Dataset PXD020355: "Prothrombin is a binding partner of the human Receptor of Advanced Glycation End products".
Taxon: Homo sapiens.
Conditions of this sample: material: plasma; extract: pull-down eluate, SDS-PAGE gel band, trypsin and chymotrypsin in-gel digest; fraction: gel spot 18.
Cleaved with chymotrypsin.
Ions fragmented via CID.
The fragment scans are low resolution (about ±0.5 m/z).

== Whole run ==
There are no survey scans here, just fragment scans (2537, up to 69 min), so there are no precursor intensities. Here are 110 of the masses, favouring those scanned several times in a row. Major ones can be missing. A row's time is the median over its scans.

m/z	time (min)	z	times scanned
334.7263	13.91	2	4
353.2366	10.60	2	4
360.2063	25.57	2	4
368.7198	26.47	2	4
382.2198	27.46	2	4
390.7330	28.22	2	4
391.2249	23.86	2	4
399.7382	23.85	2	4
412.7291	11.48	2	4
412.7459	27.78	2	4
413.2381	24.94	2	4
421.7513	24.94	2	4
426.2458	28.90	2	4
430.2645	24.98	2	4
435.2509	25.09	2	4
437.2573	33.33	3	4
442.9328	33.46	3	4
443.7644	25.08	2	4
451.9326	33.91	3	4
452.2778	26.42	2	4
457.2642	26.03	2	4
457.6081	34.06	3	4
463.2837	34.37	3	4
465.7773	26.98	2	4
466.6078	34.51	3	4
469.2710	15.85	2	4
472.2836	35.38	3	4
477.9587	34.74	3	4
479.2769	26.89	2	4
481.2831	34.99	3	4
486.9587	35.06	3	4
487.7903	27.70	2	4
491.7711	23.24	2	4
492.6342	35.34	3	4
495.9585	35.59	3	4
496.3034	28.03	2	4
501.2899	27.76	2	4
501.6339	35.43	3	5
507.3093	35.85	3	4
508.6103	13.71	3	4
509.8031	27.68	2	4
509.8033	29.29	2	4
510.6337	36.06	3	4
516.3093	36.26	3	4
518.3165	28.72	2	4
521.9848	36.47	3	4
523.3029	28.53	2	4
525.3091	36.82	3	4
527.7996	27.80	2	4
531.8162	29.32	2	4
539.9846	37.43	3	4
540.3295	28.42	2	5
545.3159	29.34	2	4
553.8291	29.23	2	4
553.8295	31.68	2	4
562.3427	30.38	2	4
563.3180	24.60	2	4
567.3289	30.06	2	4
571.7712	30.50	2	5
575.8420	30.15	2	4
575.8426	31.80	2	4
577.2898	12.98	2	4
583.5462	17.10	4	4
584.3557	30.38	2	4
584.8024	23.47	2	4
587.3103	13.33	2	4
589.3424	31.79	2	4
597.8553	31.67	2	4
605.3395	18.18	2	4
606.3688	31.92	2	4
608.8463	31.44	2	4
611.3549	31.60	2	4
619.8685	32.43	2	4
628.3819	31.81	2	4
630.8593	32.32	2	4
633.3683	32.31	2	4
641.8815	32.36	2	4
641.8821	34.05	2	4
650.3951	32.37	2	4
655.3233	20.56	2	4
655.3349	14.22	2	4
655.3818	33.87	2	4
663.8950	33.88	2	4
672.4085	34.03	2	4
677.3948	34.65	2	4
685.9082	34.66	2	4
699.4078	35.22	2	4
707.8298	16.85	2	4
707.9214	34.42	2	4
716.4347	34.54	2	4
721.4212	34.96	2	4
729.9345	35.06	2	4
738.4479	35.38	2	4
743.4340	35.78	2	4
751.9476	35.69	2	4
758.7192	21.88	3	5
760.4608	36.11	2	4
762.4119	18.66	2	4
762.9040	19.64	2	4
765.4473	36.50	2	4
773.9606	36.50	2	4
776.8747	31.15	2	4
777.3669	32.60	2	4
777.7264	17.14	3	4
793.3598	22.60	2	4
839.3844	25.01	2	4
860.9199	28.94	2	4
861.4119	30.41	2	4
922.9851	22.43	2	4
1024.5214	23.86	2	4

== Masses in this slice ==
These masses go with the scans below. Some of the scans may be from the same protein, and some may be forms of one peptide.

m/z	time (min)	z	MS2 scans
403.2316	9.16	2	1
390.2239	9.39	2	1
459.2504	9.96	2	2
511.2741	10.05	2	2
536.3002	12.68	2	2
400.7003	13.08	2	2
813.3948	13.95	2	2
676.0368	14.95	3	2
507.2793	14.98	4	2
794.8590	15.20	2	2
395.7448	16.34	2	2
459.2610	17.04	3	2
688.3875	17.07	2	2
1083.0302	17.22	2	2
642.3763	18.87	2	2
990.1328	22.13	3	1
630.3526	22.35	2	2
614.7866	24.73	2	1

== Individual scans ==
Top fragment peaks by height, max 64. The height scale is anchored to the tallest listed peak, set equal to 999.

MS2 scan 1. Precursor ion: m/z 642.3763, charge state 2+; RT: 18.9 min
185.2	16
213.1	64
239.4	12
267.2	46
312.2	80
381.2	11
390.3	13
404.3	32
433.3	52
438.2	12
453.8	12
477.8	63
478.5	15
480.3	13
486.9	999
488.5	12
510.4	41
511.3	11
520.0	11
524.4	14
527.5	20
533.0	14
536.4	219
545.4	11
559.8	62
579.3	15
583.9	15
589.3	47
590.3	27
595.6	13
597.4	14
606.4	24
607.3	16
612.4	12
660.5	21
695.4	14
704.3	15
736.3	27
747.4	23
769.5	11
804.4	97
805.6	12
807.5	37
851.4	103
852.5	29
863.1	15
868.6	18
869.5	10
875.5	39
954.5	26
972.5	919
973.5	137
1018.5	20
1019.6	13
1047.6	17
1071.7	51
Peptide matches: {"VLVPAGSARPVAF": "99%"}
From: Complement C4-A (C4A, P0C0L4) (or a close relative)
Assigned peaks:
185.2	16 = n/a
213.1	64 = b2
239.4	12 = n/a
267.2	46 = n/a
312.2	80 = b3
381.2	11 = n/a
390.3	13 = n/a
404.3	32 = n/a
433.3	52 = y4
438.2	12 = n/a
453.8	12 = n/a
477.8	63 = y10-H2O++
478.5	15 = n/a
480.3	13 = n/a
486.9	999 = y10++
488.5	12 = n/a
510.4	41 = n/a
511.3	11 = n/a
520.0	11 = n/a
524.4	14 = n/a
527.5	20 = n/a
533.0	14 = n/a
536.4	219 = y11++
545.4	11 = n/a
559.8	62 = b12++
579.3	15 = n/a
583.9	15 = n/a
589.3	47 = y5
590.3	27 = n/a
595.6	13 = n/a
597.4	14 = n/a
606.4	24 = b7-H2O
607.3	16 = n/a
612.4	12 = n/a
660.5	21 = y6
695.4	14 = n/a
704.3	15 = n/a
736.3	27 = n/a
747.4	23 = y7
769.5	11 = n/a
804.4	97 = y8
805.6	12 = y8 13C
807.5	37 = n/a
851.4	103 = b9
852.5	29 = b9 13C
863.1	15 = n/a
868.6	18 = n/a
869.5	10 = n/a
875.5	39 = y9
954.5	26 = y10-H2O
972.5	919 = y10
973.5	137 = y10 13C
1018.5	20 = n/a
1019.6	13 = n/a
1047.6	17 = n/a
1071.7	51 = y11

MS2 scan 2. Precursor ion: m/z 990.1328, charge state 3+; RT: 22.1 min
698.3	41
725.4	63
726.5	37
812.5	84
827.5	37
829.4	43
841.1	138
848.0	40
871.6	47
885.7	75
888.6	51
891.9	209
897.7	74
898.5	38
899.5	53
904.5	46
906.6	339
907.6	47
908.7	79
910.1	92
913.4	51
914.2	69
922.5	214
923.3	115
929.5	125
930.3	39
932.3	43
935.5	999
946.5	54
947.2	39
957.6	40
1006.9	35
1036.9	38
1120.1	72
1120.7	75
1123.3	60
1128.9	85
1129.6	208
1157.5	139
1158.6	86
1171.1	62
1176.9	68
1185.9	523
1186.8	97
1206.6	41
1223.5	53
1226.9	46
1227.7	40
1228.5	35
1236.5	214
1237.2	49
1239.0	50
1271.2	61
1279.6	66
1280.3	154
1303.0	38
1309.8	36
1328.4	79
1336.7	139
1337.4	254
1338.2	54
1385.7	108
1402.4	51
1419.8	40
Peptide matches: {"KAPILSDSSCKSAYPGQITSNM(+15.99)FCAGYL": "70%", "KAPILSDSSCKSAYP(+15.99)GQITSNMFCAGYL": "10%"}
The fragments leave the site open.
From: Serine protease 1 (PRSS1, P00760, Bos taurus), a common contaminant, if the peptide is right
Assigned peaks (first sequence):
698.3	41 = n/a
725.4	63 = b7
726.5	37 = n/a
812.5	84 = b8
827.5	37 = n/a
829.4	43 = n/a
841.1	138 = n/a
848.0	40 = n/a
871.6	47 = n/a
885.7	75 = n/a
888.6	51 = n/a
891.9	209 = n/a
897.7	74 = n/a
898.5	38 = n/a
899.5	53 = b9
904.5	46 = n/a
906.6	339 = n/a
907.6	47 = n/a
908.7	79 = n/a
910.1	92 = n/a
913.4	51 = n/a
914.2	69 = n/a
922.5	214 = n/a
923.3	115 = n/a
929.5	125 = n/a
930.3	39 = n/a
932.3	43 = n/a
935.5	999 = n/a
946.5	54 = n/a
947.2	39 = n/a
957.6	40 = n/a
1006.9	35 = n/a
1036.9	38 = n/a
1120.1	72 = n/a
1120.7	75 = n/a
1123.3	60 = n/a
1128.9	85 = n/a
1129.6	208 = n/a
1157.5	139 = n/a
1158.6	86 = n/a
1171.1	62 = n/a
1176.9	68 = n/a
1185.9	523 = n/a
1186.8	97 = n/a
1206.6	41 = n/a
1223.5	53 = y23++
1226.9	46 = n/a
1227.7	40 = n/a
1228.5	35 = n/a
1236.5	214 = n/a
1237.2	49 = n/a
1239.0	50 = n/a
1271.2	61 = n/a
1279.6	66 = n/a
1280.3	154 = y24++
1303.0	38 = n/a
1309.8	36 = n/a
1328.4	79 = n/a
1336.7	139 = y25++
1337.4	254 = n/a
1338.2	54 = n/a
1385.7	108 = n/a
1402.4	51 = n/a
1419.8	40 = n/a

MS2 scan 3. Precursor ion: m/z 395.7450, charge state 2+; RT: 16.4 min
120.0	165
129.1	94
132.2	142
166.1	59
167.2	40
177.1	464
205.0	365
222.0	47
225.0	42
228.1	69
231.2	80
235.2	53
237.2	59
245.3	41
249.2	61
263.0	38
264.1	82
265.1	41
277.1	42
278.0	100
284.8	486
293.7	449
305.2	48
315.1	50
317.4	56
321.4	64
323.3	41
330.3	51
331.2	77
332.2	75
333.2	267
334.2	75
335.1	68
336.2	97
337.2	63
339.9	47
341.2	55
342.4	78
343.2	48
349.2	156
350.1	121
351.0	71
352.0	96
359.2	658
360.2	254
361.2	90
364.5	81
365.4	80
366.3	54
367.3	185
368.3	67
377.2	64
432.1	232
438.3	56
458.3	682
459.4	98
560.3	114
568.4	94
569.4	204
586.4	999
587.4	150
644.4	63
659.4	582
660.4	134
Peptide matches: {"GFQVKVL": "99%"}
From: Complement C4-A (C4A, P0C0L4) (or a close relative)
Assigned peaks:
120.0	165 = imm(F)
129.1	94 = n/a
132.2	142 = y1
166.1	59 = n/a
167.2	40 = n/a
177.1	464 = a2
205.0	365 = b2
222.0	47 = n/a
225.0	42 = n/a
228.1	69 = n/a
231.2	80 = y2
235.2	53 = n/a
237.2	59 = n/a
245.3	41 = n/a
249.2	61 = n/a
263.0	38 = n/a
264.1	82 = n/a
265.1	41 = n/a
277.1	42 = n/a
278.0	100 = n/a
284.8	486 = n/a
293.7	449 = y5++
305.2	48 = n/a
315.1	50 = b3-H2O
317.4	56 = n/a
321.4	64 = n/a
323.3	41 = n/a
330.3	51 = n/a
331.2	77 = n/a
332.2	75 = n/a
333.2	267 = b3
334.2	75 = n/a
335.1	68 = n/a
336.2	97 = n/a
337.2	63 = n/a
339.9	47 = n/a
341.2	55 = y3-H2O
342.4	78 = n/a
343.2	48 = n/a
349.2	156 = n/a
350.1	121 = n/a
351.0	71 = n/a
352.0	96 = n/a
359.2	658 = y3
360.2	254 = n/a
361.2	90 = n/a
364.5	81 = n/a
365.4	80 = n/a
366.3	54 = n/a
367.3	185 = y6++
368.3	67 = n/a
377.2	64 = n/a
432.1	232 = b4
438.3	56 = n/a
458.3	682 = y4
459.4	98 = y4 13C
560.3	114 = b5
568.4	94 = n/a
569.4	204 = n/a
586.4	999 = y5
587.4	150 = y5 13C
644.4	63 = n/a
659.4	582 = b6
660.4	134 = b6 13C

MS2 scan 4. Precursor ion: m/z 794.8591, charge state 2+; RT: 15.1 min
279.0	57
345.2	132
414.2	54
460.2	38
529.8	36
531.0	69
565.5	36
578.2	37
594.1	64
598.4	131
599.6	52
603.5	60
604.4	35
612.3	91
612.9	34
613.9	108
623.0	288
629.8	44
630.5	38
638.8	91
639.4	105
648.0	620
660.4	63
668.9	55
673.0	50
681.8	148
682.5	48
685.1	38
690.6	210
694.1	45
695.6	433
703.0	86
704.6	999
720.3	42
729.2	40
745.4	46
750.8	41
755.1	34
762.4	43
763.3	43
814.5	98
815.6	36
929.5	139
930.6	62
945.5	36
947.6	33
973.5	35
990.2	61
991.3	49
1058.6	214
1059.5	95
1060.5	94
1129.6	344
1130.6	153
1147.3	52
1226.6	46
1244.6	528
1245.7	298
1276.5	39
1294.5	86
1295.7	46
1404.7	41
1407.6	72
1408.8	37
Peptide matches: {"AISGLRSEDEADYY": "99%"}
From: Immunoglobulin lambda variable 1-47 (IGLV1-47, P01700)
Assigned peaks:
279.0	57 = n/a
345.2	132 = y2
414.2	54 = a5
460.2	38 = y3
529.8	36 = n/a
531.0	69 = n/a
565.5	36 = n/a
578.2	37 = n/a
594.1	64 = n/a
598.4	131 = b6
599.6	52 = b6 13C
603.5	60 = n/a
604.4	35 = n/a
612.3	91 = n/a
612.9	34 = n/a
613.9	108 = b12-H2O++
623.0	288 = b12++
629.8	44 = n/a
630.5	38 = n/a
638.8	91 = n/a
639.4	105 = n/a
648.0	620 = n/a
660.4	63 = y5
668.9	55 = n/a
673.0	50 = n/a
681.8	148 = n/a
682.5	48 = n/a
685.1	38 = n/a
690.6	210 = n/a
694.1	45 = n/a
695.6	433 = b13-H2O++
703.0	86 = y12++
704.6	999 = b13++
720.3	42 = n/a
729.2	40 = n/a
745.4	46 = n/a
750.8	41 = n/a
755.1	34 = n/a
762.4	43 = n/a
763.3	43 = n/a
814.5	98 = b8
815.6	36 = b8 13C
929.5	139 = b9
930.6	62 = b9 13C
945.5	36 = n/a
947.6	33 = n/a
973.5	35 = n/a
990.2	61 = n/a
991.3	49 = n/a
1058.6	214 = b10
1059.5	95 = b10 13C
1060.5	94 = n/a
1129.6	344 = b11
1130.6	153 = b11 13C
1147.3	52 = n/a
1226.6	46 = b12-H2O
1244.6	528 = b12
1245.7	298 = b12 13C
1276.5	39 = n/a
1294.5	86 = n/a
1295.7	46 = n/a
1404.7	41 = y12
1407.6	72 = b13
1408.8	37 = b13 13C

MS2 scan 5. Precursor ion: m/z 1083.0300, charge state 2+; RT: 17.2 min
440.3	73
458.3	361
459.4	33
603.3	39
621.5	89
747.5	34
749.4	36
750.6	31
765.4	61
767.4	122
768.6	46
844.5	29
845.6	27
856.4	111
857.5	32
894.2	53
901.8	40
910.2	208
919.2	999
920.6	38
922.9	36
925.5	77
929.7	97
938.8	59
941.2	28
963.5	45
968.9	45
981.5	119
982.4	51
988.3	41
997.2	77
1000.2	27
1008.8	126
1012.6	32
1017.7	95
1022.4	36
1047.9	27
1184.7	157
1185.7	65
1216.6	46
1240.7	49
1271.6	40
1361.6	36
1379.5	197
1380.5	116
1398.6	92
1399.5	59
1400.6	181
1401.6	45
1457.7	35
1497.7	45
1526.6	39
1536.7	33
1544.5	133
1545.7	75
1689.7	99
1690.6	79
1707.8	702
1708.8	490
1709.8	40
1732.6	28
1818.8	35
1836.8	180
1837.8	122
Peptide matches: {"TAGVPNKVGTC(+57.02)VSEGSYPAGTL": "99%"}
From: Advanced glycosylation end product-specific receptor (AGER, Q15109)
Assigned peaks:
440.3	73 = n/a
458.3	361 = y5
459.4	33 = y5 13C
603.3	39 = y6-H2O
621.5	89 = y6
747.5	34 = n/a
749.4	36 = b8-H2O
750.6	31 = n/a
765.4	61 = y8
767.4	122 = b8
768.6	46 = b8 13C
844.5	29 = n/a
845.6	27 = n/a
856.4	111 = n/a
857.5	32 = n/a
894.2	53 = n/a
901.8	40 = n/a
910.2	208 = y18-H2O++
919.2	999 = y18++
920.6	38 = n/a
922.9	36 = n/a
925.5	77 = b10
929.7	97 = n/a
938.8	59 = n/a
941.2	28 = n/a
963.5	45 = y10-H2O
968.9	45 = n/a
981.5	119 = y10
982.4	51 = y10 13C
988.3	41 = n/a
997.2	77 = n/a
1000.2	27 = n/a
1008.8	126 = n/a
1012.6	32 = n/a
1017.7	95 = b21++
1022.4	36 = n/a
1047.9	27 = n/a
1184.7	157 = b12
1185.7	65 = b12 13C
1216.6	46 = n/a
1240.7	49 = n/a
1271.6	40 = b13
1361.6	36 = n/a
1379.5	197 = n/a
1380.5	116 = n/a
1398.6	92 = y14
1399.5	59 = y14 13C
1400.6	181 = b14
1401.6	45 = b14 13C
1457.7	35 = b15
1497.7	45 = y15
1526.6	39 = n/a
1536.7	33 = n/a
1544.5	133 = b16
1545.7	75 = b16 13C
1689.7	99 = b17-H2O
1690.6	79 = b17-H2O 13C
1707.8	702 = b17
1708.8	490 = b17 13C
1709.8	40 = n/a
1732.6	28 = n/a
1818.8	35 = y18-H2O
1836.8	180 = y18
1837.8	122 = y18 13C

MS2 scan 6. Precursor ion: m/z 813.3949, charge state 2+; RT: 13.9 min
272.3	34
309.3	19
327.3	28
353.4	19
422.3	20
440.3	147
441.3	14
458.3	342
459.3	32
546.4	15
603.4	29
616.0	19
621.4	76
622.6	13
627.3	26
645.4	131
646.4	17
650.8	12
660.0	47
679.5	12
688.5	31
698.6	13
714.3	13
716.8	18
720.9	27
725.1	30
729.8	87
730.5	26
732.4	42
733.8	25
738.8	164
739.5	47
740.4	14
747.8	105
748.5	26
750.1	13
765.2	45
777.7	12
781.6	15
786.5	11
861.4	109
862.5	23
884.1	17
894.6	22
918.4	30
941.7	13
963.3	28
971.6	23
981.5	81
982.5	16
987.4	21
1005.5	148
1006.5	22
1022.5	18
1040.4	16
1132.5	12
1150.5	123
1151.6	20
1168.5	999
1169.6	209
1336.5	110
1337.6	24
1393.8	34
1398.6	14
Against scan 5, this peptide measures about 539.27 Da lighter. Shared peaks include that scan's y5, y6, y8 and y10. Moved by the same mass: scan 5's b12 to 645.4 (b6 here), b13 to 732.4 (b7 here), b14 to 861.4 (b8 here), b15 to 918.4 (b9 here), b16 to 1005.5 (b10 here).
Peptide matches: {"KVGTC(+57.02)VSEGSYPAGTL": "99%"}
From: Advanced glycosylation end product-specific receptor (AGER, Q15109)
Assigned peaks:
272.3	34 = y3-H2O
309.3	19 = n/a
327.3	28 = n/a
353.4	19 = n/a
422.3	20 = n/a
440.3	147 = y5-H2O
441.3	14 = y5-H2O 13C
458.3	342 = y5
459.3	32 = y5 13C
546.4	15 = n/a
603.4	29 = y6-H2O
616.0	19 = n/a
621.4	76 = y6
622.6	13 = y6 13C
627.3	26 = b6-H2O
645.4	131 = b6
646.4	17 = b6 13C
650.8	12 = n/a
660.0	47 = n/a
679.5	12 = n/a
688.5	31 = n/a
698.6	13 = n/a
714.3	13 = n/a
716.8	18 = n/a
720.9	27 = n/a
725.1	30 = n/a
729.8	87 = n/a
730.5	26 = n/a
732.4	42 = b7
733.8	25 = n/a
738.8	164 = n/a
739.5	47 = n/a
740.4	14 = n/a
747.8	105 = b15++
748.5	26 = n/a
750.1	13 = n/a
765.2	45 = y8
777.7	12 = n/a
781.6	15 = n/a
786.5	11 = n/a
861.4	109 = b8
862.5	23 = b8 13C
884.1	17 = n/a
894.6	22 = y9
918.4	30 = b9
941.7	13 = n/a
963.3	28 = y10-H2O
971.6	23 = n/a
981.5	81 = y10
982.5	16 = y10 13C
987.4	21 = b10-H2O
1005.5	148 = b10
1006.5	22 = b10 13C
1022.5	18 = n/a
1040.4	16 = n/a
1132.5	12 = n/a
1150.5	123 = b11-H2O
1151.6	20 = n/a
1168.5	999 = b11
1169.6	209 = b11 13C
1336.5	110 = b13
1337.6	24 = b13 13C
1393.8	34 = b14
1398.6	14 = n/a

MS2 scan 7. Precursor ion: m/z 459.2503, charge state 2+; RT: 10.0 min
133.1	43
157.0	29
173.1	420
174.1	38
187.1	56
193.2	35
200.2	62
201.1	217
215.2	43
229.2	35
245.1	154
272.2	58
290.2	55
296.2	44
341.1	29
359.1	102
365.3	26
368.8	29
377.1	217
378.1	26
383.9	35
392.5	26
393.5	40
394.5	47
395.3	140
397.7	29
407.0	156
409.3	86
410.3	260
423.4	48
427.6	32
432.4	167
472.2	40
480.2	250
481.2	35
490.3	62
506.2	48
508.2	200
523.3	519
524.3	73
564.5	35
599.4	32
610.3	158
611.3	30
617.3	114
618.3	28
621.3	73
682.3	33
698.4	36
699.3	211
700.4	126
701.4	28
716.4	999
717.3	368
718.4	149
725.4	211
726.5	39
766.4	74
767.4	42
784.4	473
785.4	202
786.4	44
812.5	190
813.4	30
Peptide matches: {"KAPILSDSS": "99%"}
From: Serine protease 1 (PRSS1, P00760, Bos taurus), a common contaminant
Assigned peaks:
133.1	43 = n/a
157.0	29 = n/a
173.1	420 = n/a
174.1	38 = n/a
187.1	56 = n/a
193.2	35 = y2
200.2	62 = b2
201.1	217 = n/a
215.2	43 = n/a
229.2	35 = n/a
245.1	154 = n/a
272.2	58 = n/a
290.2	55 = y3-H2O
296.2	44 = n/a
341.1	29 = n/a
359.1	102 = n/a
365.3	26 = n/a
368.8	29 = n/a
377.1	217 = y4-H2O
378.1	26 = y4-H2O 13C
383.9	35 = n/a
392.5	26 = n/a
393.5	40 = n/a
394.5	47 = n/a
395.3	140 = n/a
397.7	29 = n/a
407.0	156 = b8++
409.3	86 = n/a
410.3	260 = b4
423.4	48 = n/a
427.6	32 = n/a
432.4	167 = n/a
472.2	40 = n/a
480.2	250 = n/a
481.2	35 = n/a
490.3	62 = y5-H2O
506.2	48 = b5-NH3
508.2	200 = y5
523.3	519 = b5
524.3	73 = b5 13C
564.5	35 = n/a
599.4	32 = n/a
610.3	158 = b6
611.3	30 = b6 13C
617.3	114 = n/a
618.3	28 = n/a
621.3	73 = y6
682.3	33 = n/a
698.4	36 = n/a
699.3	211 = n/a
700.4	126 = n/a
701.4	28 = n/a
716.4	999 = n/a
717.3	368 = n/a
718.4	149 = y7
725.4	211 = b7
726.5	39 = b7 13C
766.4	74 = n/a
767.4	42 = n/a
784.4	473 = n/a
785.4	202 = n/a
786.4	44 = n/a
812.5	190 = b8
813.4	30 = b8 13C

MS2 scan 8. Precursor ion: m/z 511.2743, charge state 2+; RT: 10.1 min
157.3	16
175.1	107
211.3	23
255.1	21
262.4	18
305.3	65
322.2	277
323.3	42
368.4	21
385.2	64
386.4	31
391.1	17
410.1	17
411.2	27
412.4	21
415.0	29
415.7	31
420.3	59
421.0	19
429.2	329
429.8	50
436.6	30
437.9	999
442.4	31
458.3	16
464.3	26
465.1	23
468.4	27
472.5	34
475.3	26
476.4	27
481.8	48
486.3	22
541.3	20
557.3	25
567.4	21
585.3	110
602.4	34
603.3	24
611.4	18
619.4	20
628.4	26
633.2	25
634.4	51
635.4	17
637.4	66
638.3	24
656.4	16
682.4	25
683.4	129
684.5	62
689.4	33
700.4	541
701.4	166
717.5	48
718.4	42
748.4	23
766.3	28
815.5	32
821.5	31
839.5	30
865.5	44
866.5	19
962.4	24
Peptide matches: {"RVETVDRF": "99%"}
From: Complement C4-A (C4A, P0C0L4) (or a close relative)
Assigned peaks:
157.3	16 = n/a
175.1	107 = n/a
211.3	23 = n/a
255.1	21 = n/a
262.4	18 = n/a
305.3	65 = n/a
322.2	277 = y2
323.3	42 = n/a
368.4	21 = n/a
385.2	64 = b3
386.4	31 = n/a
391.1	17 = n/a
410.1	17 = n/a
411.2	27 = n/a
412.4	21 = n/a
415.0	29 = n/a
415.7	31 = n/a
420.3	59 = n/a
421.0	19 = n/a
429.2	329 = b7++
429.8	50 = n/a
436.6	30 = n/a
437.9	999 = n/a
442.4	31 = n/a
458.3	16 = n/a
464.3	26 = n/a
465.1	23 = n/a
468.4	27 = n/a
472.5	34 = n/a
475.3	26 = n/a
476.4	27 = n/a
481.8	48 = n/a
486.3	22 = b4
541.3	20 = n/a
557.3	25 = a5
567.4	21 = b5-H2O
585.3	110 = b5
602.4	34 = n/a
603.3	24 = n/a
611.4	18 = n/a
619.4	20 = y5-H2O
628.4	26 = n/a
633.2	25 = n/a
634.4	51 = n/a
635.4	17 = n/a
637.4	66 = y5
638.3	24 = y5 13C
656.4	16 = n/a
682.4	25 = b6-H2O
683.4	129 = b6-NH3
684.5	62 = b6-NH3 13C
689.4	33 = n/a
700.4	541 = b6
701.4	166 = b6 13C
717.5	48 = n/a
718.4	42 = n/a
748.4	23 = y6-H2O
766.3	28 = y6
815.5	32 = n/a
821.5	31 = n/a
839.5	30 = b7-NH3
865.5	44 = y7
866.5	19 = y7 13C
962.4	24 = n/a

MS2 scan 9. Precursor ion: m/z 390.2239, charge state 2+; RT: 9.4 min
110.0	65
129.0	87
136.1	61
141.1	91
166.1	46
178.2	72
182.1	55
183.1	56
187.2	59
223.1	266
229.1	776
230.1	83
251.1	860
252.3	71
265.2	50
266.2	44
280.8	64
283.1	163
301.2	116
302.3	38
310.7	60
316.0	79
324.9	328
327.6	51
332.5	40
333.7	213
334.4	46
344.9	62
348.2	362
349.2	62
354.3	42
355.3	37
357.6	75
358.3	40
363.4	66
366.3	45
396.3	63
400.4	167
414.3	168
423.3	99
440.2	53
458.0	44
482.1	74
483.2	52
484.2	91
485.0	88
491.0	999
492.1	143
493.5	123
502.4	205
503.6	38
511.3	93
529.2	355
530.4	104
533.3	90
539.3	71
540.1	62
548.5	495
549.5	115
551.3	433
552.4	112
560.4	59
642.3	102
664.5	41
Peptide matches: {"HLDGKPL": "99%"}
From: Advanced glycosylation end product-specific receptor (AGER, Q15109)
Assigned peaks:
110.0	65 = n/a
129.0	87 = n/a
136.1	61 = n/a
141.1	91 = n/a
166.1	46 = n/a
178.2	72 = n/a
182.1	55 = n/a
183.1	56 = n/a
187.2	59 = n/a
223.1	266 = a2
229.1	776 = y2
230.1	83 = n/a
251.1	860 = b2
252.3	71 = n/a
265.2	50 = n/a
266.2	44 = n/a
280.8	64 = n/a
283.1	163 = n/a
301.2	116 = n/a
302.3	38 = n/a
310.7	60 = n/a
316.0	79 = n/a
324.9	328 = b6++
327.6	51 = n/a
332.5	40 = n/a
333.7	213 = n/a
334.4	46 = n/a
344.9	62 = n/a
348.2	362 = n/a
349.2	62 = n/a
354.3	42 = n/a
355.3	37 = n/a
357.6	75 = n/a
358.3	40 = n/a
363.4	66 = n/a
366.3	45 = b3
396.3	63 = n/a
400.4	167 = n/a
414.3	168 = y4
423.3	99 = b4
440.2	53 = n/a
458.0	44 = n/a
482.1	74 = n/a
483.2	52 = n/a
484.2	91 = n/a
485.0	88 = n/a
491.0	999 = n/a
492.1	143 = n/a
493.5	123 = n/a
502.4	205 = n/a
503.6	38 = n/a
511.3	93 = y5-H2O
529.2	355 = y5
530.4	104 = y5 13C
533.3	90 = b5-H2O
539.3	71 = n/a
540.1	62 = n/a
548.5	495 = n/a
549.5	115 = n/a
551.3	433 = b5
552.4	112 = b5 13C
560.4	59 = n/a
642.3	102 = y6
664.5	41 = n/a

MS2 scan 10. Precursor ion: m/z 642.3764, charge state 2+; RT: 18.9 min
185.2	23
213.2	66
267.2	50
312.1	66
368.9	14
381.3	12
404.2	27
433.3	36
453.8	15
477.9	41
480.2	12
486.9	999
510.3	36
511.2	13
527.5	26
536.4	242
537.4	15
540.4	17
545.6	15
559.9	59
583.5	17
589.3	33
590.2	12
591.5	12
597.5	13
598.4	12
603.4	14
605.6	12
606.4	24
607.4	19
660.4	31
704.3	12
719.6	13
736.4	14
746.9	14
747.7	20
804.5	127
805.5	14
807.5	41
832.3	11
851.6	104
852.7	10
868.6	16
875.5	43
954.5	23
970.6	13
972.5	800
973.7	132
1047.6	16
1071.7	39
The same precursor as scan 1 and at about the same time. The peaks in common include scan 1's y5, y6, y8, y9, y10, y10++, y11 and y11++.
Peptide matches: {"VLVPAGSARPVAF": "99%"}
From: Complement C4-A (C4A, P0C0L4) (or a close relative)
Assigned peaks:
185.2	23 = a2
213.2	66 = b2
267.2	50 = n/a
312.1	66 = b3
368.9	14 = n/a
381.3	12 = n/a
404.2	27 = n/a
433.3	36 = y4
453.8	15 = n/a
477.9	41 = y10-H2O++
480.2	12 = n/a
486.9	999 = y10++
510.3	36 = n/a
511.2	13 = n/a
527.5	26 = y11-H2O++
536.4	242 = y11++
537.4	15 = n/a
540.4	17 = n/a
545.6	15 = n/a
559.9	59 = b12++
583.5	17 = n/a
589.3	33 = y5
590.2	12 = y5 13C
591.5	12 = n/a
597.5	13 = n/a
598.4	12 = n/a
603.4	14 = n/a
605.6	12 = n/a
606.4	24 = b7-H2O
607.4	19 = n/a
660.4	31 = y6
704.3	12 = n/a
719.6	13 = n/a
736.4	14 = n/a
746.9	14 = n/a
747.7	20 = n/a
804.5	127 = y8
805.5	14 = y8 13C
807.5	41 = n/a
832.3	11 = n/a
851.6	104 = b9
852.7	10 = b9 13C
868.6	16 = n/a
875.5	43 = y9
954.5	23 = y10-H2O
970.6	13 = n/a
972.5	800 = y10
973.7	132 = y10 13C
1047.6	16 = n/a
1071.7	39 = y11

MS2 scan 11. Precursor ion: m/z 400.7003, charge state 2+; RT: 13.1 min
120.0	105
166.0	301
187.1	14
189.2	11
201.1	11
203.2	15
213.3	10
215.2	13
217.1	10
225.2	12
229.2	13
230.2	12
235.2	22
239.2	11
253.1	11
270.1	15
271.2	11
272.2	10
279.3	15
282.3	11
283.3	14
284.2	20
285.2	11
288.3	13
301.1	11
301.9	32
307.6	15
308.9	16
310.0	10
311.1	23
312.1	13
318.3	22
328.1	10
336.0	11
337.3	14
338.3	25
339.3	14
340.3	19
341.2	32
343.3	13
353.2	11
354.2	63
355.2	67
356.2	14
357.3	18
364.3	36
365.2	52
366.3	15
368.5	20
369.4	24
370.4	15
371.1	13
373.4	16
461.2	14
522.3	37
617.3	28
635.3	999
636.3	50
Peptide matches: {"HPETGLF": "98%"}
From: Advanced glycosylation end product-specific receptor (AGER, Q15109)
Assigned peaks:
120.0	105 = imm(F)
166.0	301 = y1
187.1	14 = n/a
189.2	11 = n/a
201.1	11 = n/a
203.2	15 = n/a
213.3	10 = n/a
215.2	13 = n/a
217.1	10 = n/a
225.2	12 = n/a
229.2	13 = n/a
230.2	12 = n/a
235.2	22 = b2
239.2	11 = n/a
253.1	11 = n/a
270.1	15 = n/a
271.2	11 = n/a
272.2	10 = n/a
279.3	15 = n/a
282.3	11 = n/a
283.3	14 = n/a
284.2	20 = n/a
285.2	11 = n/a
288.3	13 = n/a
301.1	11 = n/a
301.9	32 = n/a
307.6	15 = n/a
308.9	16 = n/a
310.0	10 = n/a
311.1	23 = n/a
312.1	13 = n/a
318.3	22 = n/a
328.1	10 = n/a
336.0	11 = n/a
337.3	14 = n/a
338.3	25 = n/a
339.3	14 = n/a
340.3	19 = n/a
341.2	32 = n/a
343.3	13 = n/a
353.2	11 = n/a
354.2	63 = n/a
355.2	67 = n/a
356.2	14 = n/a
357.3	18 = n/a
364.3	36 = b3
365.2	52 = n/a
366.3	15 = n/a
368.5	20 = n/a
369.4	24 = n/a
370.4	15 = n/a
371.1	13 = n/a
373.4	16 = n/a
461.2	14 = n/a
522.3	37 = b5
617.3	28 = b6-H2O
635.3	999 = b6
636.3	50 = b6 13C

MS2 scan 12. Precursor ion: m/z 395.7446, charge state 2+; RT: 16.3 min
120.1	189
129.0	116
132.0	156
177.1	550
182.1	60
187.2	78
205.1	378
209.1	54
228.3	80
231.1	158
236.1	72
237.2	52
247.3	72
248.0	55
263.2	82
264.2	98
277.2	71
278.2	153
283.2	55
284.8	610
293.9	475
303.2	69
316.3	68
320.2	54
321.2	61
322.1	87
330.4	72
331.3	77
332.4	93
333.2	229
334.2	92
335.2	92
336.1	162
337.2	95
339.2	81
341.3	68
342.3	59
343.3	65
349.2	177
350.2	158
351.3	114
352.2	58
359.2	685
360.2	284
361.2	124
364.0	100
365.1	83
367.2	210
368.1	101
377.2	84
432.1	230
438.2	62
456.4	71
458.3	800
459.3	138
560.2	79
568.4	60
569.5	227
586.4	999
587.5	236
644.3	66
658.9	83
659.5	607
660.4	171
The same precursor as scan 3 and at about the same time. Recurring here: scan 3's b5, b6, y1, y2, y3, y4, y5 and y5++.
Peptide matches: {"GFQVKVL": "99%"}
From: Complement C4-A (C4A, P0C0L4) (or a close relative)
Assigned peaks:
120.1	189 = imm(F)
129.0	116 = n/a
132.0	156 = y1
177.1	550 = a2
182.1	60 = n/a
187.2	78 = b2-H2O
205.1	378 = b2
209.1	54 = n/a
228.3	80 = n/a
231.1	158 = y2
236.1	72 = n/a
237.2	52 = n/a
247.3	72 = n/a
248.0	55 = n/a
263.2	82 = n/a
264.2	98 = n/a
277.2	71 = n/a
278.2	153 = n/a
283.2	55 = n/a
284.8	610 = n/a
293.9	475 = y5++
303.2	69 = n/a
316.3	68 = b3-NH3
320.2	54 = n/a
321.2	61 = n/a
322.1	87 = n/a
330.4	72 = n/a
331.3	77 = n/a
332.4	93 = n/a
333.2	229 = b3
334.2	92 = n/a
335.2	92 = n/a
336.1	162 = n/a
337.2	95 = n/a
339.2	81 = n/a
341.3	68 = y3-H2O
342.3	59 = n/a
343.3	65 = n/a
349.2	177 = n/a
350.2	158 = n/a
351.3	114 = n/a
352.2	58 = n/a
359.2	685 = y3
360.2	284 = n/a
361.2	124 = n/a
364.0	100 = n/a
365.1	83 = n/a
367.2	210 = n/a
368.1	101 = n/a
377.2	84 = n/a
432.1	230 = b4
438.2	62 = n/a
456.4	71 = n/a
458.3	800 = y4
459.3	138 = y4 13C
560.2	79 = b5
568.4	60 = y5-H2O
569.5	227 = n/a
586.4	999 = y5
587.5	236 = y5 13C
644.3	66 = n/a
658.9	83 = n/a
659.5	607 = b6
660.4	171 = b6 13C

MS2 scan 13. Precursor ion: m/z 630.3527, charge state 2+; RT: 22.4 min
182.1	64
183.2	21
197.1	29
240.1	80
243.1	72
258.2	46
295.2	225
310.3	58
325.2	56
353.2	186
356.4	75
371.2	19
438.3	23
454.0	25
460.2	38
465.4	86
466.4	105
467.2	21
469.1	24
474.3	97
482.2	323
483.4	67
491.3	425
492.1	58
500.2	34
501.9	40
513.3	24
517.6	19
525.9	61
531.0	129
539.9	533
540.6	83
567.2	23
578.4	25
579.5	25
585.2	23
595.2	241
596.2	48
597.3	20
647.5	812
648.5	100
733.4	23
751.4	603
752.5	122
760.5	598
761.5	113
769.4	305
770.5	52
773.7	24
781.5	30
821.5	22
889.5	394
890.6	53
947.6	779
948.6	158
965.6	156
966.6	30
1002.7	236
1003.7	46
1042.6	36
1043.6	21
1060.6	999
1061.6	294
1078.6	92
Peptide matches: {"EQLELRPVLY": "99%"}
From: Complement C4-A (C4A, P0C0L4) (or a close relative)
Assigned peaks:
182.1	64 = y1
183.2	21 = n/a
197.1	29 = n/a
240.1	80 = b2-H2O
243.1	72 = n/a
258.2	46 = b2
295.2	225 = y2
310.3	58 = n/a
325.2	56 = n/a
353.2	186 = b3-H2O
356.4	75 = n/a
371.2	19 = b3
438.3	23 = n/a
454.0	25 = n/a
460.2	38 = n/a
465.4	86 = n/a
466.4	105 = n/a
467.2	21 = n/a
469.1	24 = n/a
474.3	97 = y4-NH3 or b8-H2O++
482.2	323 = b4-H2O
483.4	67 = n/a
491.3	425 = y4
492.1	58 = y4 13C
500.2	34 = b4
501.9	40 = y8++
513.3	24 = n/a
517.6	19 = n/a
525.9	61 = n/a
531.0	129 = b9-H2O++
539.9	533 = b9++
540.6	83 = n/a
567.2	23 = n/a
578.4	25 = n/a
579.5	25 = n/a
585.2	23 = n/a
595.2	241 = b5-H2O
596.2	48 = b5-H2O 13C
597.3	20 = n/a
647.5	812 = y5
648.5	100 = y5 13C
733.4	23 = n/a
751.4	603 = b6-H2O
752.5	122 = b6-H2O 13C
760.5	598 = y6
761.5	113 = y6 13C
769.4	305 = b6
770.5	52 = b6 13C
773.7	24 = n/a
781.5	30 = n/a
821.5	22 = n/a
889.5	394 = y7
890.6	53 = y7 13C
947.6	779 = b8-H2O
948.6	158 = b8-H2O 13C
965.6	156 = b8
966.6	30 = b8 13C
1002.7	236 = y8
1003.7	46 = y8 13C
1042.6	36 = n/a
1043.6	21 = n/a
1060.6	999 = b9-H2O
1061.6	294 = n/a
1078.6	92 = b9

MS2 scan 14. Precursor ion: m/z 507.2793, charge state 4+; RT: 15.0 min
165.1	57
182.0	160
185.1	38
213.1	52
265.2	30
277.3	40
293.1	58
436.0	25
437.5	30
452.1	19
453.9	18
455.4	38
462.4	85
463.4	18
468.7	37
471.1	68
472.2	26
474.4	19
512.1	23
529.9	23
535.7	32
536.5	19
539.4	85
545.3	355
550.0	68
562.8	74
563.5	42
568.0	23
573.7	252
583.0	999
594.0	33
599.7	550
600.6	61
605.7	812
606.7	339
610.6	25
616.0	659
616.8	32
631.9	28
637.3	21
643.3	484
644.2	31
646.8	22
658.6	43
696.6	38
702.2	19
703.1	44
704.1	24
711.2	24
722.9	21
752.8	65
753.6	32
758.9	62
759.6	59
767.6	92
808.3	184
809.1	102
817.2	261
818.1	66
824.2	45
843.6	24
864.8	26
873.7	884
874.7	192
Peptide matches: {"VLQIEKEGAIHREELVY": "99%"}
From: Complement C4-A (C4A, P0C0L4) (or a close relative)
Assigned peaks:
165.1	57 = n/a
182.0	160 = y1
185.1	38 = a2
213.1	52 = b2
265.2	30 = n/a
277.3	40 = n/a
293.1	58 = n/a
436.0	25 = n/a
437.5	30 = n/a
452.1	19 = n/a
453.9	18 = n/a
455.4	38 = n/a
462.4	85 = n/a
463.4	18 = n/a
468.7	37 = n/a
471.1	68 = n/a
472.2	26 = n/a
474.4	19 = n/a
512.1	23 = n/a
529.9	23 = y8++
535.7	32 = n/a
536.5	19 = n/a
539.4	85 = n/a
545.3	355 = b14+++
550.0	68 = n/a
562.8	74 = n/a
563.5	42 = n/a
568.0	23 = n/a
573.7	252 = n/a
583.0	999 = b15+++ or b5
594.0	33 = y10++
599.7	550 = n/a
600.6	61 = n/a
605.7	812 = y15+++
606.7	339 = n/a
610.6	25 = n/a
616.0	659 = b16+++
616.8	32 = n/a
631.9	28 = n/a
637.3	21 = n/a
643.3	484 = y16+++
644.2	31 = n/a
646.8	22 = n/a
658.6	43 = n/a
696.6	38 = n/a
702.2	19 = n/a
703.1	44 = n/a
704.1	24 = n/a
711.2	24 = n/a
722.9	21 = n/a
752.8	65 = n/a
753.6	32 = n/a
758.9	62 = n/a
759.6	59 = n/a
767.6	92 = n/a
808.3	184 = y6
809.1	102 = n/a
817.2	261 = b14++
818.1	66 = n/a
824.2	45 = n/a
843.6	24 = n/a
864.8	26 = n/a
873.7	884 = b15++
874.7	192 = n/a

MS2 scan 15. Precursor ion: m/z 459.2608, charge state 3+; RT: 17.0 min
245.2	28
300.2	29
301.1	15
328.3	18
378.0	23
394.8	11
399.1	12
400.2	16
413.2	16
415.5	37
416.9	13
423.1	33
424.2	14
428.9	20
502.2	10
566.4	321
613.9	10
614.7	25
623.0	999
Peptide matches: {"RVETVDRFQIL": "90%"}
From: Complement C4-A (C4A, P0C0L4) (or a close relative)
Assigned peaks:
245.2	28 = y2
300.2	29 = n/a
301.1	15 = n/a
328.3	18 = n/a
378.0	23 = b9+++
394.8	11 = n/a
399.1	12 = n/a
400.2	16 = n/a
413.2	16 = n/a
415.5	37 = n/a
416.9	13 = n/a
423.1	33 = n/a
424.2	14 = n/a
428.9	20 = b7++
502.2	10 = n/a
566.4	321 = b9++
613.9	10 = n/a
614.7	25 = n/a
623.0	999 = b10++

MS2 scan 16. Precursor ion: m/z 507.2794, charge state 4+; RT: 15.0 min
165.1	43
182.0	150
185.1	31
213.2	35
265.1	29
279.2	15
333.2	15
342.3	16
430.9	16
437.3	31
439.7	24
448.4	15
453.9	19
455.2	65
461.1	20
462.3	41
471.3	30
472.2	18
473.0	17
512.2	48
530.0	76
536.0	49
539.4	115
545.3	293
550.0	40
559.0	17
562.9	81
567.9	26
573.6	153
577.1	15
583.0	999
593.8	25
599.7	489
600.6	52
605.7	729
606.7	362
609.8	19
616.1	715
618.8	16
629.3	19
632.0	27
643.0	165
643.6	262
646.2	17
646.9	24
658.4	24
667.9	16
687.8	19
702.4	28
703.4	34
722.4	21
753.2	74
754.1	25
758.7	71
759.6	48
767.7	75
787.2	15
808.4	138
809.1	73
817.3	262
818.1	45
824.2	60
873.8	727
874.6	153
Same precursor as scan 14 and at about the same time. The peaks in common include that scan's b15++, b16+++, y1, y6, y8++, y10++, y15+++ and y16+++.
Peptide matches: {"VLQIEKEGAIHREELVY": "99%"}
From: Complement C4-A (C4A, P0C0L4) (or a close relative)
Assigned peaks:
165.1	43 = n/a
182.0	150 = y1
185.1	31 = a2
213.2	35 = b2
265.1	29 = n/a
279.2	15 = n/a
333.2	15 = n/a
342.3	16 = n/a
430.9	16 = n/a
437.3	31 = n/a
439.7	24 = n/a
448.4	15 = n/a
453.9	19 = n/a
455.2	65 = n/a
461.1	20 = n/a
462.3	41 = n/a
471.3	30 = n/a
472.2	18 = n/a
473.0	17 = n/a
512.2	48 = n/a
530.0	76 = y8++
536.0	49 = n/a
539.4	115 = n/a
545.3	293 = b14+++
550.0	40 = n/a
559.0	17 = n/a
562.9	81 = y14+++
567.9	26 = n/a
573.6	153 = n/a
577.1	15 = n/a
583.0	999 = b15+++
593.8	25 = y10++
599.7	489 = n/a
600.6	52 = n/a
605.7	729 = y15+++
606.7	362 = n/a
609.8	19 = n/a
616.1	715 = b16+++
618.8	16 = n/a
629.3	19 = n/a
632.0	27 = n/a
643.0	165 = y16+++
643.6	262 = n/a
646.2	17 = n/a
646.9	24 = n/a
658.4	24 = y11++
667.9	16 = n/a
687.8	19 = n/a
702.4	28 = n/a
703.4	34 = n/a
722.4	21 = y12++
753.2	74 = n/a
754.1	25 = n/a
758.7	71 = n/a
759.6	48 = n/a
767.7	75 = n/a
787.2	15 = n/a
808.4	138 = y6
809.1	73 = n/a
817.3	262 = b14++
818.1	45 = n/a
824.2	60 = n/a
873.8	727 = b15++
874.6	153 = n/a

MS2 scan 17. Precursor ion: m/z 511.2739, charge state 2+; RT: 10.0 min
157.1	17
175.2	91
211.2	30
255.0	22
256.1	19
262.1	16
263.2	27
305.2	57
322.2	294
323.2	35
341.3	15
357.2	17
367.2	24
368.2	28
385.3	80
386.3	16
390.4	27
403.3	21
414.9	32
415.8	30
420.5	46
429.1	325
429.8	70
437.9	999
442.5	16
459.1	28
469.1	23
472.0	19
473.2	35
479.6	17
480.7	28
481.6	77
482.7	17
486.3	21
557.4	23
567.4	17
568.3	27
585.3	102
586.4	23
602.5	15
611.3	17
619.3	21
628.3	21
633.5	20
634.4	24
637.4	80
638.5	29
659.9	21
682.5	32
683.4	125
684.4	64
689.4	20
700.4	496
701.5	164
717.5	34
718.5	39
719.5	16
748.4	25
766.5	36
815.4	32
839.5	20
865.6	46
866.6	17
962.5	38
The same precursor as scan 8 and at about the same time. Shared peaks include scan 8's b4, b5, b6, b7++, y2, y5, y6 and y7.
Peptide matches: {"RVETVDRF": "99%"}
From: Complement C4-A (C4A, P0C0L4) (or a close relative)
Assigned peaks:
157.1	17 = n/a
175.2	91 = n/a
211.2	30 = n/a
255.0	22 = n/a
256.1	19 = n/a
262.1	16 = n/a
263.2	27 = n/a
305.2	57 = y2-NH3
322.2	294 = y2
323.2	35 = n/a
341.3	15 = n/a
357.2	17 = n/a
367.2	24 = b3-H2O
368.2	28 = b3-NH3
385.3	80 = b3
386.3	16 = b3 13C
390.4	27 = n/a
403.3	21 = n/a
414.9	32 = n/a
415.8	30 = n/a
420.5	46 = n/a
429.1	325 = b7++
429.8	70 = n/a
437.9	999 = n/a
442.5	16 = n/a
459.1	28 = n/a
469.1	23 = n/a
472.0	19 = n/a
473.2	35 = n/a
479.6	17 = n/a
480.7	28 = n/a
481.6	77 = n/a
482.7	17 = n/a
486.3	21 = b4
557.4	23 = a5
567.4	17 = b5-H2O
568.3	27 = b5-NH3
585.3	102 = b5
586.4	23 = b5 13C
602.5	15 = n/a
611.3	17 = n/a
619.3	21 = y5-H2O
628.3	21 = n/a
633.5	20 = n/a
634.4	24 = n/a
637.4	80 = y5
638.5	29 = y5 13C
659.9	21 = n/a
682.5	32 = b6-H2O
683.4	125 = b6-NH3
684.4	64 = b6-NH3 13C
689.4	20 = n/a
700.4	496 = b6
701.5	164 = b6 13C
717.5	34 = n/a
718.5	39 = n/a
719.5	16 = n/a
748.4	25 = y6-H2O
766.5	36 = y6
815.4	32 = n/a
839.5	20 = b7-NH3
865.6	46 = y7
866.6	17 = y7 13C
962.5	38 = n/a

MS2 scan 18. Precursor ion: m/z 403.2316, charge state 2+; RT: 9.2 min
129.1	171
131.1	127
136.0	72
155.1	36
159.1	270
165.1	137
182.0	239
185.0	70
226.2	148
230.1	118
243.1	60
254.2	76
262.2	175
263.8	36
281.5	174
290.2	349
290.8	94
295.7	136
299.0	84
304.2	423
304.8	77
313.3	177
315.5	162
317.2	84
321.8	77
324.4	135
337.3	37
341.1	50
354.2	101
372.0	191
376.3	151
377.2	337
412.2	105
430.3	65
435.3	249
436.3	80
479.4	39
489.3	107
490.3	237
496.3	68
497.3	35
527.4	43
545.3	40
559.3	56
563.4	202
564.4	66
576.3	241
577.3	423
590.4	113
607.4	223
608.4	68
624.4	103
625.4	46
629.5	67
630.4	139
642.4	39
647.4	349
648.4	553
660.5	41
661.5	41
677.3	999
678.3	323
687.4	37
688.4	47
Peptide matches: {"KNKPGVY": "99%"}
From: Serine protease 1 (PRSS1, P00760, Bos taurus) (or a close relative), a common contaminant
Assigned peaks:
129.1	171 = n/a
131.1	127 = n/a
136.0	72 = imm(Y)
155.1	36 = n/a
159.1	270 = n/a
165.1	137 = n/a
182.0	239 = y1
185.0	70 = n/a
226.2	148 = b2-NH3
230.1	118 = n/a
243.1	60 = b2
254.2	76 = n/a
262.2	175 = n/a
263.8	36 = n/a
281.5	174 = n/a
290.2	349 = n/a
290.8	94 = n/a
295.7	136 = n/a
299.0	84 = n/a
304.2	423 = n/a
304.8	77 = n/a
313.3	177 = n/a
315.5	162 = n/a
317.2	84 = n/a
321.8	77 = n/a
324.4	135 = n/a
337.3	37 = n/a
341.1	50 = n/a
354.2	101 = b3-NH3
372.0	191 = n/a
376.3	151 = n/a
377.2	337 = n/a
412.2	105 = n/a
430.3	65 = n/a
435.3	249 = y4
436.3	80 = y4 13C
479.4	39 = n/a
489.3	107 = n/a
490.3	237 = n/a
496.3	68 = n/a
497.3	35 = n/a
527.4	43 = n/a
545.3	40 = y5-H2O
559.3	56 = n/a
563.4	202 = y5
564.4	66 = y5 13C
576.3	241 = n/a
577.3	423 = n/a
590.4	113 = n/a
607.4	223 = b6-NH3
608.4	68 = b6-NH3 13C
624.4	103 = b6
625.4	46 = b6 13C
629.5	67 = n/a
630.4	139 = n/a
642.4	39 = n/a
647.4	349 = n/a
648.4	553 = n/a
660.5	41 = n/a
661.5	41 = n/a
677.3	999 = y6
678.3	323 = y6 13C
687.4	37 = n/a
688.4	47 = n/a

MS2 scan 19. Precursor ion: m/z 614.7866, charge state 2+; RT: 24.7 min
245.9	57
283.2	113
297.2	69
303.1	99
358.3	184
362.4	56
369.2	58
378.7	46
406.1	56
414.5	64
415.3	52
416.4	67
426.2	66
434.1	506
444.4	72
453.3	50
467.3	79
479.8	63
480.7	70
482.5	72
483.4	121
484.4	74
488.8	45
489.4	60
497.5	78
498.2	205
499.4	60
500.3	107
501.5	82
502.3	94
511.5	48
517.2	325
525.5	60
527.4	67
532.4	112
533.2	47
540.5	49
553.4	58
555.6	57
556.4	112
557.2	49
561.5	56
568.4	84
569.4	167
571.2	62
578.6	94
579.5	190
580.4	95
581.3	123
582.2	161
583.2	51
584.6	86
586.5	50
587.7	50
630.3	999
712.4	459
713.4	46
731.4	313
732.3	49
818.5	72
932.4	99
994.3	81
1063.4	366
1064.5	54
Peptide matches: {"AYPGQITSNMF": "99%"}
From: Serine protease 1 (PRSS1, P00760, Bos taurus), a common contaminant
Assigned peaks:
245.9	57 = n/a
283.2	113 = n/a
297.2	69 = y2
303.1	99 = n/a
358.3	184 = n/a
362.4	56 = n/a
369.2	58 = n/a
378.7	46 = n/a
406.1	56 = n/a
414.5	64 = n/a
415.3	52 = n/a
416.4	67 = n/a
426.2	66 = n/a
434.1	506 = n/a
444.4	72 = n/a
453.3	50 = n/a
467.3	79 = n/a
479.8	63 = n/a
480.7	70 = n/a
482.5	72 = n/a
483.4	121 = n/a
484.4	74 = n/a
488.8	45 = n/a
489.4	60 = n/a
497.5	78 = n/a
498.2	205 = y4
499.4	60 = n/a
500.3	107 = b5-NH3
501.5	82 = n/a
502.3	94 = n/a
511.5	48 = n/a
517.2	325 = b5
525.5	60 = n/a
527.4	67 = n/a
532.4	112 = n/a
533.2	47 = n/a
540.5	49 = n/a
553.4	58 = n/a
555.6	57 = n/a
556.4	112 = n/a
557.2	49 = n/a
561.5	56 = n/a
568.4	84 = n/a
569.4	167 = n/a
571.2	62 = n/a
578.6	94 = n/a
579.5	190 = n/a
580.4	95 = n/a
581.3	123 = y5-H2O
582.2	161 = y5-NH3
583.2	51 = y5-NH3 13C
584.6	86 = n/a
586.5	50 = n/a
587.7	50 = n/a
630.3	999 = b6
712.4	459 = y6
713.4	46 = n/a
731.4	313 = b7
732.3	49 = b7 13C
818.5	72 = b8
932.4	99 = b9
994.3	81 = y9
1063.4	366 = b10
1064.5	54 = b10 13C

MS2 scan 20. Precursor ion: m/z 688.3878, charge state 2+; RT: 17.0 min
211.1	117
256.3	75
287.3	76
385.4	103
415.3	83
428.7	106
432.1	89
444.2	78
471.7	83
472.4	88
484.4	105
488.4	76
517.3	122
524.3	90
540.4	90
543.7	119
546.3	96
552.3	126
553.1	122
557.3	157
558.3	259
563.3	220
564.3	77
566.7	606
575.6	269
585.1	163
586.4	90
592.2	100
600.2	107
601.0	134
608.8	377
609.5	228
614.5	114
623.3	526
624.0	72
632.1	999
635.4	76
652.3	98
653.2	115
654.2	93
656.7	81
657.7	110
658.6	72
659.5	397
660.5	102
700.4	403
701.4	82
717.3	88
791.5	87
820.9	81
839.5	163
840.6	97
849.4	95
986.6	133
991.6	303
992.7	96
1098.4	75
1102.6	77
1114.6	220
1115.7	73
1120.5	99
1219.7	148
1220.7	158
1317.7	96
Compared with scan 8, the neutral mass is about 354.23 Da heavier. Shared peaks include scan 8's b3 and b6. Moved by the same mass: scan 8's y5 to 991.6 (y8 here), y6 to 1120.5 (y9 here), y7 to 1219.7 (y10 here).
Peptide matches: {"RVETVDRFQIL": "99%"}
From: Complement C4-A (C4A, P0C0L4) (or a close relative)
Assigned peaks:
211.1	117 = n/a
256.3	75 = b2
287.3	76 = n/a
385.4	103 = b3
415.3	83 = n/a
428.7	106 = n/a
432.1	89 = n/a
444.2	78 = n/a
471.7	83 = n/a
472.4	88 = n/a
484.4	105 = n/a
488.4	76 = n/a
517.3	122 = n/a
524.3	90 = n/a
540.4	90 = n/a
543.7	119 = n/a
546.3	96 = n/a
552.3	126 = n/a
553.1	122 = n/a
557.3	157 = n/a
558.3	259 = n/a
563.3	220 = n/a
564.3	77 = n/a
566.7	606 = b9++
575.6	269 = n/a
585.1	163 = n/a
586.4	90 = n/a
592.2	100 = n/a
600.2	107 = n/a
601.0	134 = n/a
608.8	377 = n/a
609.5	228 = n/a
614.5	114 = n/a
623.3	526 = b10++
624.0	72 = n/a
632.1	999 = n/a
635.4	76 = n/a
652.3	98 = n/a
653.2	115 = n/a
654.2	93 = n/a
656.7	81 = n/a
657.7	110 = n/a
658.6	72 = n/a
659.5	397 = n/a
660.5	102 = n/a
700.4	403 = b6
701.4	82 = b6 13C
717.3	88 = n/a
791.5	87 = y6
820.9	81 = n/a
839.5	163 = b7-NH3
840.6	97 = b7-NH3 13C
849.4	95 = n/a
986.6	133 = b8-NH3
991.6	303 = y8
992.7	96 = y8 13C
1098.4	75 = n/a
1102.6	77 = y9-H2O
1114.6	220 = b9-NH3
1115.7	73 = b9-NH3 13C
1120.5	99 = y9
1219.7	148 = y10
1220.7	158 = n/a
1317.7	96 = n/a

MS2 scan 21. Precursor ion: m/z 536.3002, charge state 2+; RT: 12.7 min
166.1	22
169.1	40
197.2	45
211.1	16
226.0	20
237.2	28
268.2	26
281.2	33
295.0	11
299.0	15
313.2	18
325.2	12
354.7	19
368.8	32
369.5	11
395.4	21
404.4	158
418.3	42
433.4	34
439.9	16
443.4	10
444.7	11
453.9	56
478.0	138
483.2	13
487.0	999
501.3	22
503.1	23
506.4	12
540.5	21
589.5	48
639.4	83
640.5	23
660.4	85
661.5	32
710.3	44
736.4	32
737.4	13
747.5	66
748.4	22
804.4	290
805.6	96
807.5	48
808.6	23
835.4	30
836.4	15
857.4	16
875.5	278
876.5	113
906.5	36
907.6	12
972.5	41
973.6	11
Compared with scan 1, the neutral mass is about 212.15 Da lighter. Recurring here: scan 1's y4, y5, y6, y7, y8, y9, y10 and y10++. Moved by the same mass: scan 1's b9 to 639.4 (b7 here).
Peptide matches: {"VPAGSARPVAF": "99%"}
From: Complement C4-A (C4A, P0C0L4) (or a close relative)
Assigned peaks:
166.1	22 = y1
169.1	40 = a2
197.2	45 = b2
211.1	16 = n/a
226.0	20 = n/a
237.2	28 = y2
268.2	26 = b3
281.2	33 = n/a
295.0	11 = n/a
299.0	15 = n/a
313.2	18 = n/a
325.2	12 = b4
354.7	19 = n/a
368.8	32 = n/a
369.5	11 = n/a
395.4	21 = n/a
404.4	158 = n/a
418.3	42 = n/a
433.4	34 = y4
439.9	16 = n/a
443.4	10 = n/a
444.7	11 = n/a
453.9	56 = n/a
478.0	138 = y10-H2O++
483.2	13 = b6
487.0	999 = y10++
501.3	22 = n/a
503.1	23 = n/a
506.4	12 = n/a
540.5	21 = n/a
589.5	48 = y5
639.4	83 = b7
640.5	23 = b7 13C
660.4	85 = y6
661.5	32 = y6 13C
710.3	44 = n/a
736.4	32 = b8
737.4	13 = b8 13C
747.5	66 = y7
748.4	22 = y7 13C
804.4	290 = y8
805.6	96 = y8 13C
807.5	48 = a9
808.6	23 = n/a
835.4	30 = b9
836.4	15 = b9 13C
857.4	16 = n/a
875.5	278 = y9
876.5	113 = y9 13C
906.5	36 = b10
907.6	12 = b10 13C
972.5	41 = y10
973.6	11 = y10 13C

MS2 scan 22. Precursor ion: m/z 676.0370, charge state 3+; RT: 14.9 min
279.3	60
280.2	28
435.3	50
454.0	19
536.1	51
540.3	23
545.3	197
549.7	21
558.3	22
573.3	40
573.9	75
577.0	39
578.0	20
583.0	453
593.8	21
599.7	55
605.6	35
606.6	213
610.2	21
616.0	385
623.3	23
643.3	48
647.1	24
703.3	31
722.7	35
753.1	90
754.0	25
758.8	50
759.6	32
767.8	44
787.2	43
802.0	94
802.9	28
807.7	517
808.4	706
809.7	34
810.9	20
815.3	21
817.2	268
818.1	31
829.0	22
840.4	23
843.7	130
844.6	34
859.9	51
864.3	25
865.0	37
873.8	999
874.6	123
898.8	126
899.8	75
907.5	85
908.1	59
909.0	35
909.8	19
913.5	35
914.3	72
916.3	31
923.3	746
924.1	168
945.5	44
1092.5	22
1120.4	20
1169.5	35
Same neutral mass as scan 16, in a different charge state and at about the same time. The peaks in common include scan 16's b14++, b14+++, b15++, b15+++, b16+++, y6, y10++ and y12++.
Peptide matches: {"VLQIEKEGAIHREELVY": "99%"}
From: Complement C4-A (C4A, P0C0L4) (or a close relative)
Assigned peaks:
279.3	60 = n/a
280.2	28 = n/a
435.3	50 = n/a
454.0	19 = n/a
536.1	51 = n/a
540.3	23 = n/a
545.3	197 = b14+++
549.7	21 = n/a
558.3	22 = n/a
573.3	40 = n/a
573.9	75 = n/a
577.0	39 = n/a
578.0	20 = n/a
583.0	453 = b15+++
593.8	21 = y10++
599.7	55 = n/a
605.6	35 = n/a
606.6	213 = n/a
610.2	21 = n/a
616.0	385 = b16+++
623.3	23 = n/a
643.3	48 = n/a
647.1	24 = n/a
703.3	31 = n/a
722.7	35 = y12++
753.1	90 = n/a
754.0	25 = n/a
758.8	50 = n/a
759.6	32 = n/a
767.8	44 = n/a
787.2	43 = n/a
802.0	94 = n/a
802.9	28 = n/a
807.7	517 = n/a
808.4	706 = y6
809.7	34 = n/a
810.9	20 = n/a
815.3	21 = n/a
817.2	268 = b14++
818.1	31 = n/a
829.0	22 = n/a
840.4	23 = b7
843.7	130 = y14++
844.6	34 = n/a
859.9	51 = n/a
864.3	25 = n/a
865.0	37 = n/a
873.8	999 = b15++
874.6	123 = n/a
898.8	126 = y15-H2O++ or y15-NH3++
899.8	75 = n/a
907.5	85 = y15++
908.1	59 = n/a
909.0	35 = n/a
909.8	19 = n/a
913.5	35 = n/a
914.3	72 = n/a
916.3	31 = n/a
923.3	746 = b16++
924.1	168 = n/a
945.5	44 = y7
1092.5	22 = n/a
1120.4	20 = n/a
1169.5	35 = n/a

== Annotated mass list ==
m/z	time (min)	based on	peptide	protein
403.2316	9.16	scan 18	KNKPGVY	PRSS1 of Bos taurus (or a close relative), a contaminant
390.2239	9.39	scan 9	HLDGKPL	AGER
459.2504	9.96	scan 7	KAPILSDSS	PRSS1 of Bos taurus, a contaminant
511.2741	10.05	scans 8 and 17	RVETVDRF	C4A (or a close relative)
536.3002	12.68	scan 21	VPAGSARPVAF	C4A (or a close relative)
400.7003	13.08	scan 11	HPETGLF	AGER
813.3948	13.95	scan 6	KVGTC(+57.02)VSEGSYPAGTL	AGER
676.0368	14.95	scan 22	VLQIEKEGAIHREELVY	C4A (or a close relative)
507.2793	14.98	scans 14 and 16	VLQIEKEGAIHREELVY	C4A (or a close relative)
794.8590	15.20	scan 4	AISGLRSEDEADYY	IGLV1-47
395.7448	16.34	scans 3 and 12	GFQVKVL	C4A (or a close relative)
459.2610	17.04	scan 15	RVETVDRFQIL	C4A (or a close relative)
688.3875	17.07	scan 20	RVETVDRFQIL	C4A (or a close relative)
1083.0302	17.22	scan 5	TAGVPNKVGTC(+57.02)VSEGSYPAGTL	AGER
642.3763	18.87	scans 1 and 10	VLVPAGSARPVAF	C4A (or a close relative)
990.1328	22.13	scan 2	KAPILSDSSCKSAYPGQITSNM(+15.99)FCAGYL (uncertain)	PRSS1 of Bos taurus, a contaminant, if the peptide is right
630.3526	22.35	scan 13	EQLELRPVLY	C4A (or a close relative)
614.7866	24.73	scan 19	AYPGQITSNMF	PRSS1 of Bos taurus, a contaminant

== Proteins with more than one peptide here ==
- Scans 1, 3, 8, 10, 12, 13, 14, 15, 16, 17, 20, 21 and 22: 7 peptides of Complement C4-A (C4A, P0C0L4). These scans cover residues 785-795, 847-856, 887-899, 930-946 and 1626-1632 of its 1744 residues. Each could also come from a close relative.
- Scans 5, 6, 9 and 11: 4 peptides of Advanced glycosylation end product-specific receptor (AGER, Q15109). These scans cover residues 134-155, 158-164 and 180-186 of its 404 residues.
- Scans 7, 18 and 19: 3 peptides of Serine protease 1 (PRSS1, P00760, Bos taurus), a common contaminant. These scans cover residues 162-170, 174-184 and 223-229 of its 246 residues. 1 of the peptides could also come from a close relative. Scan 2 may belong here too.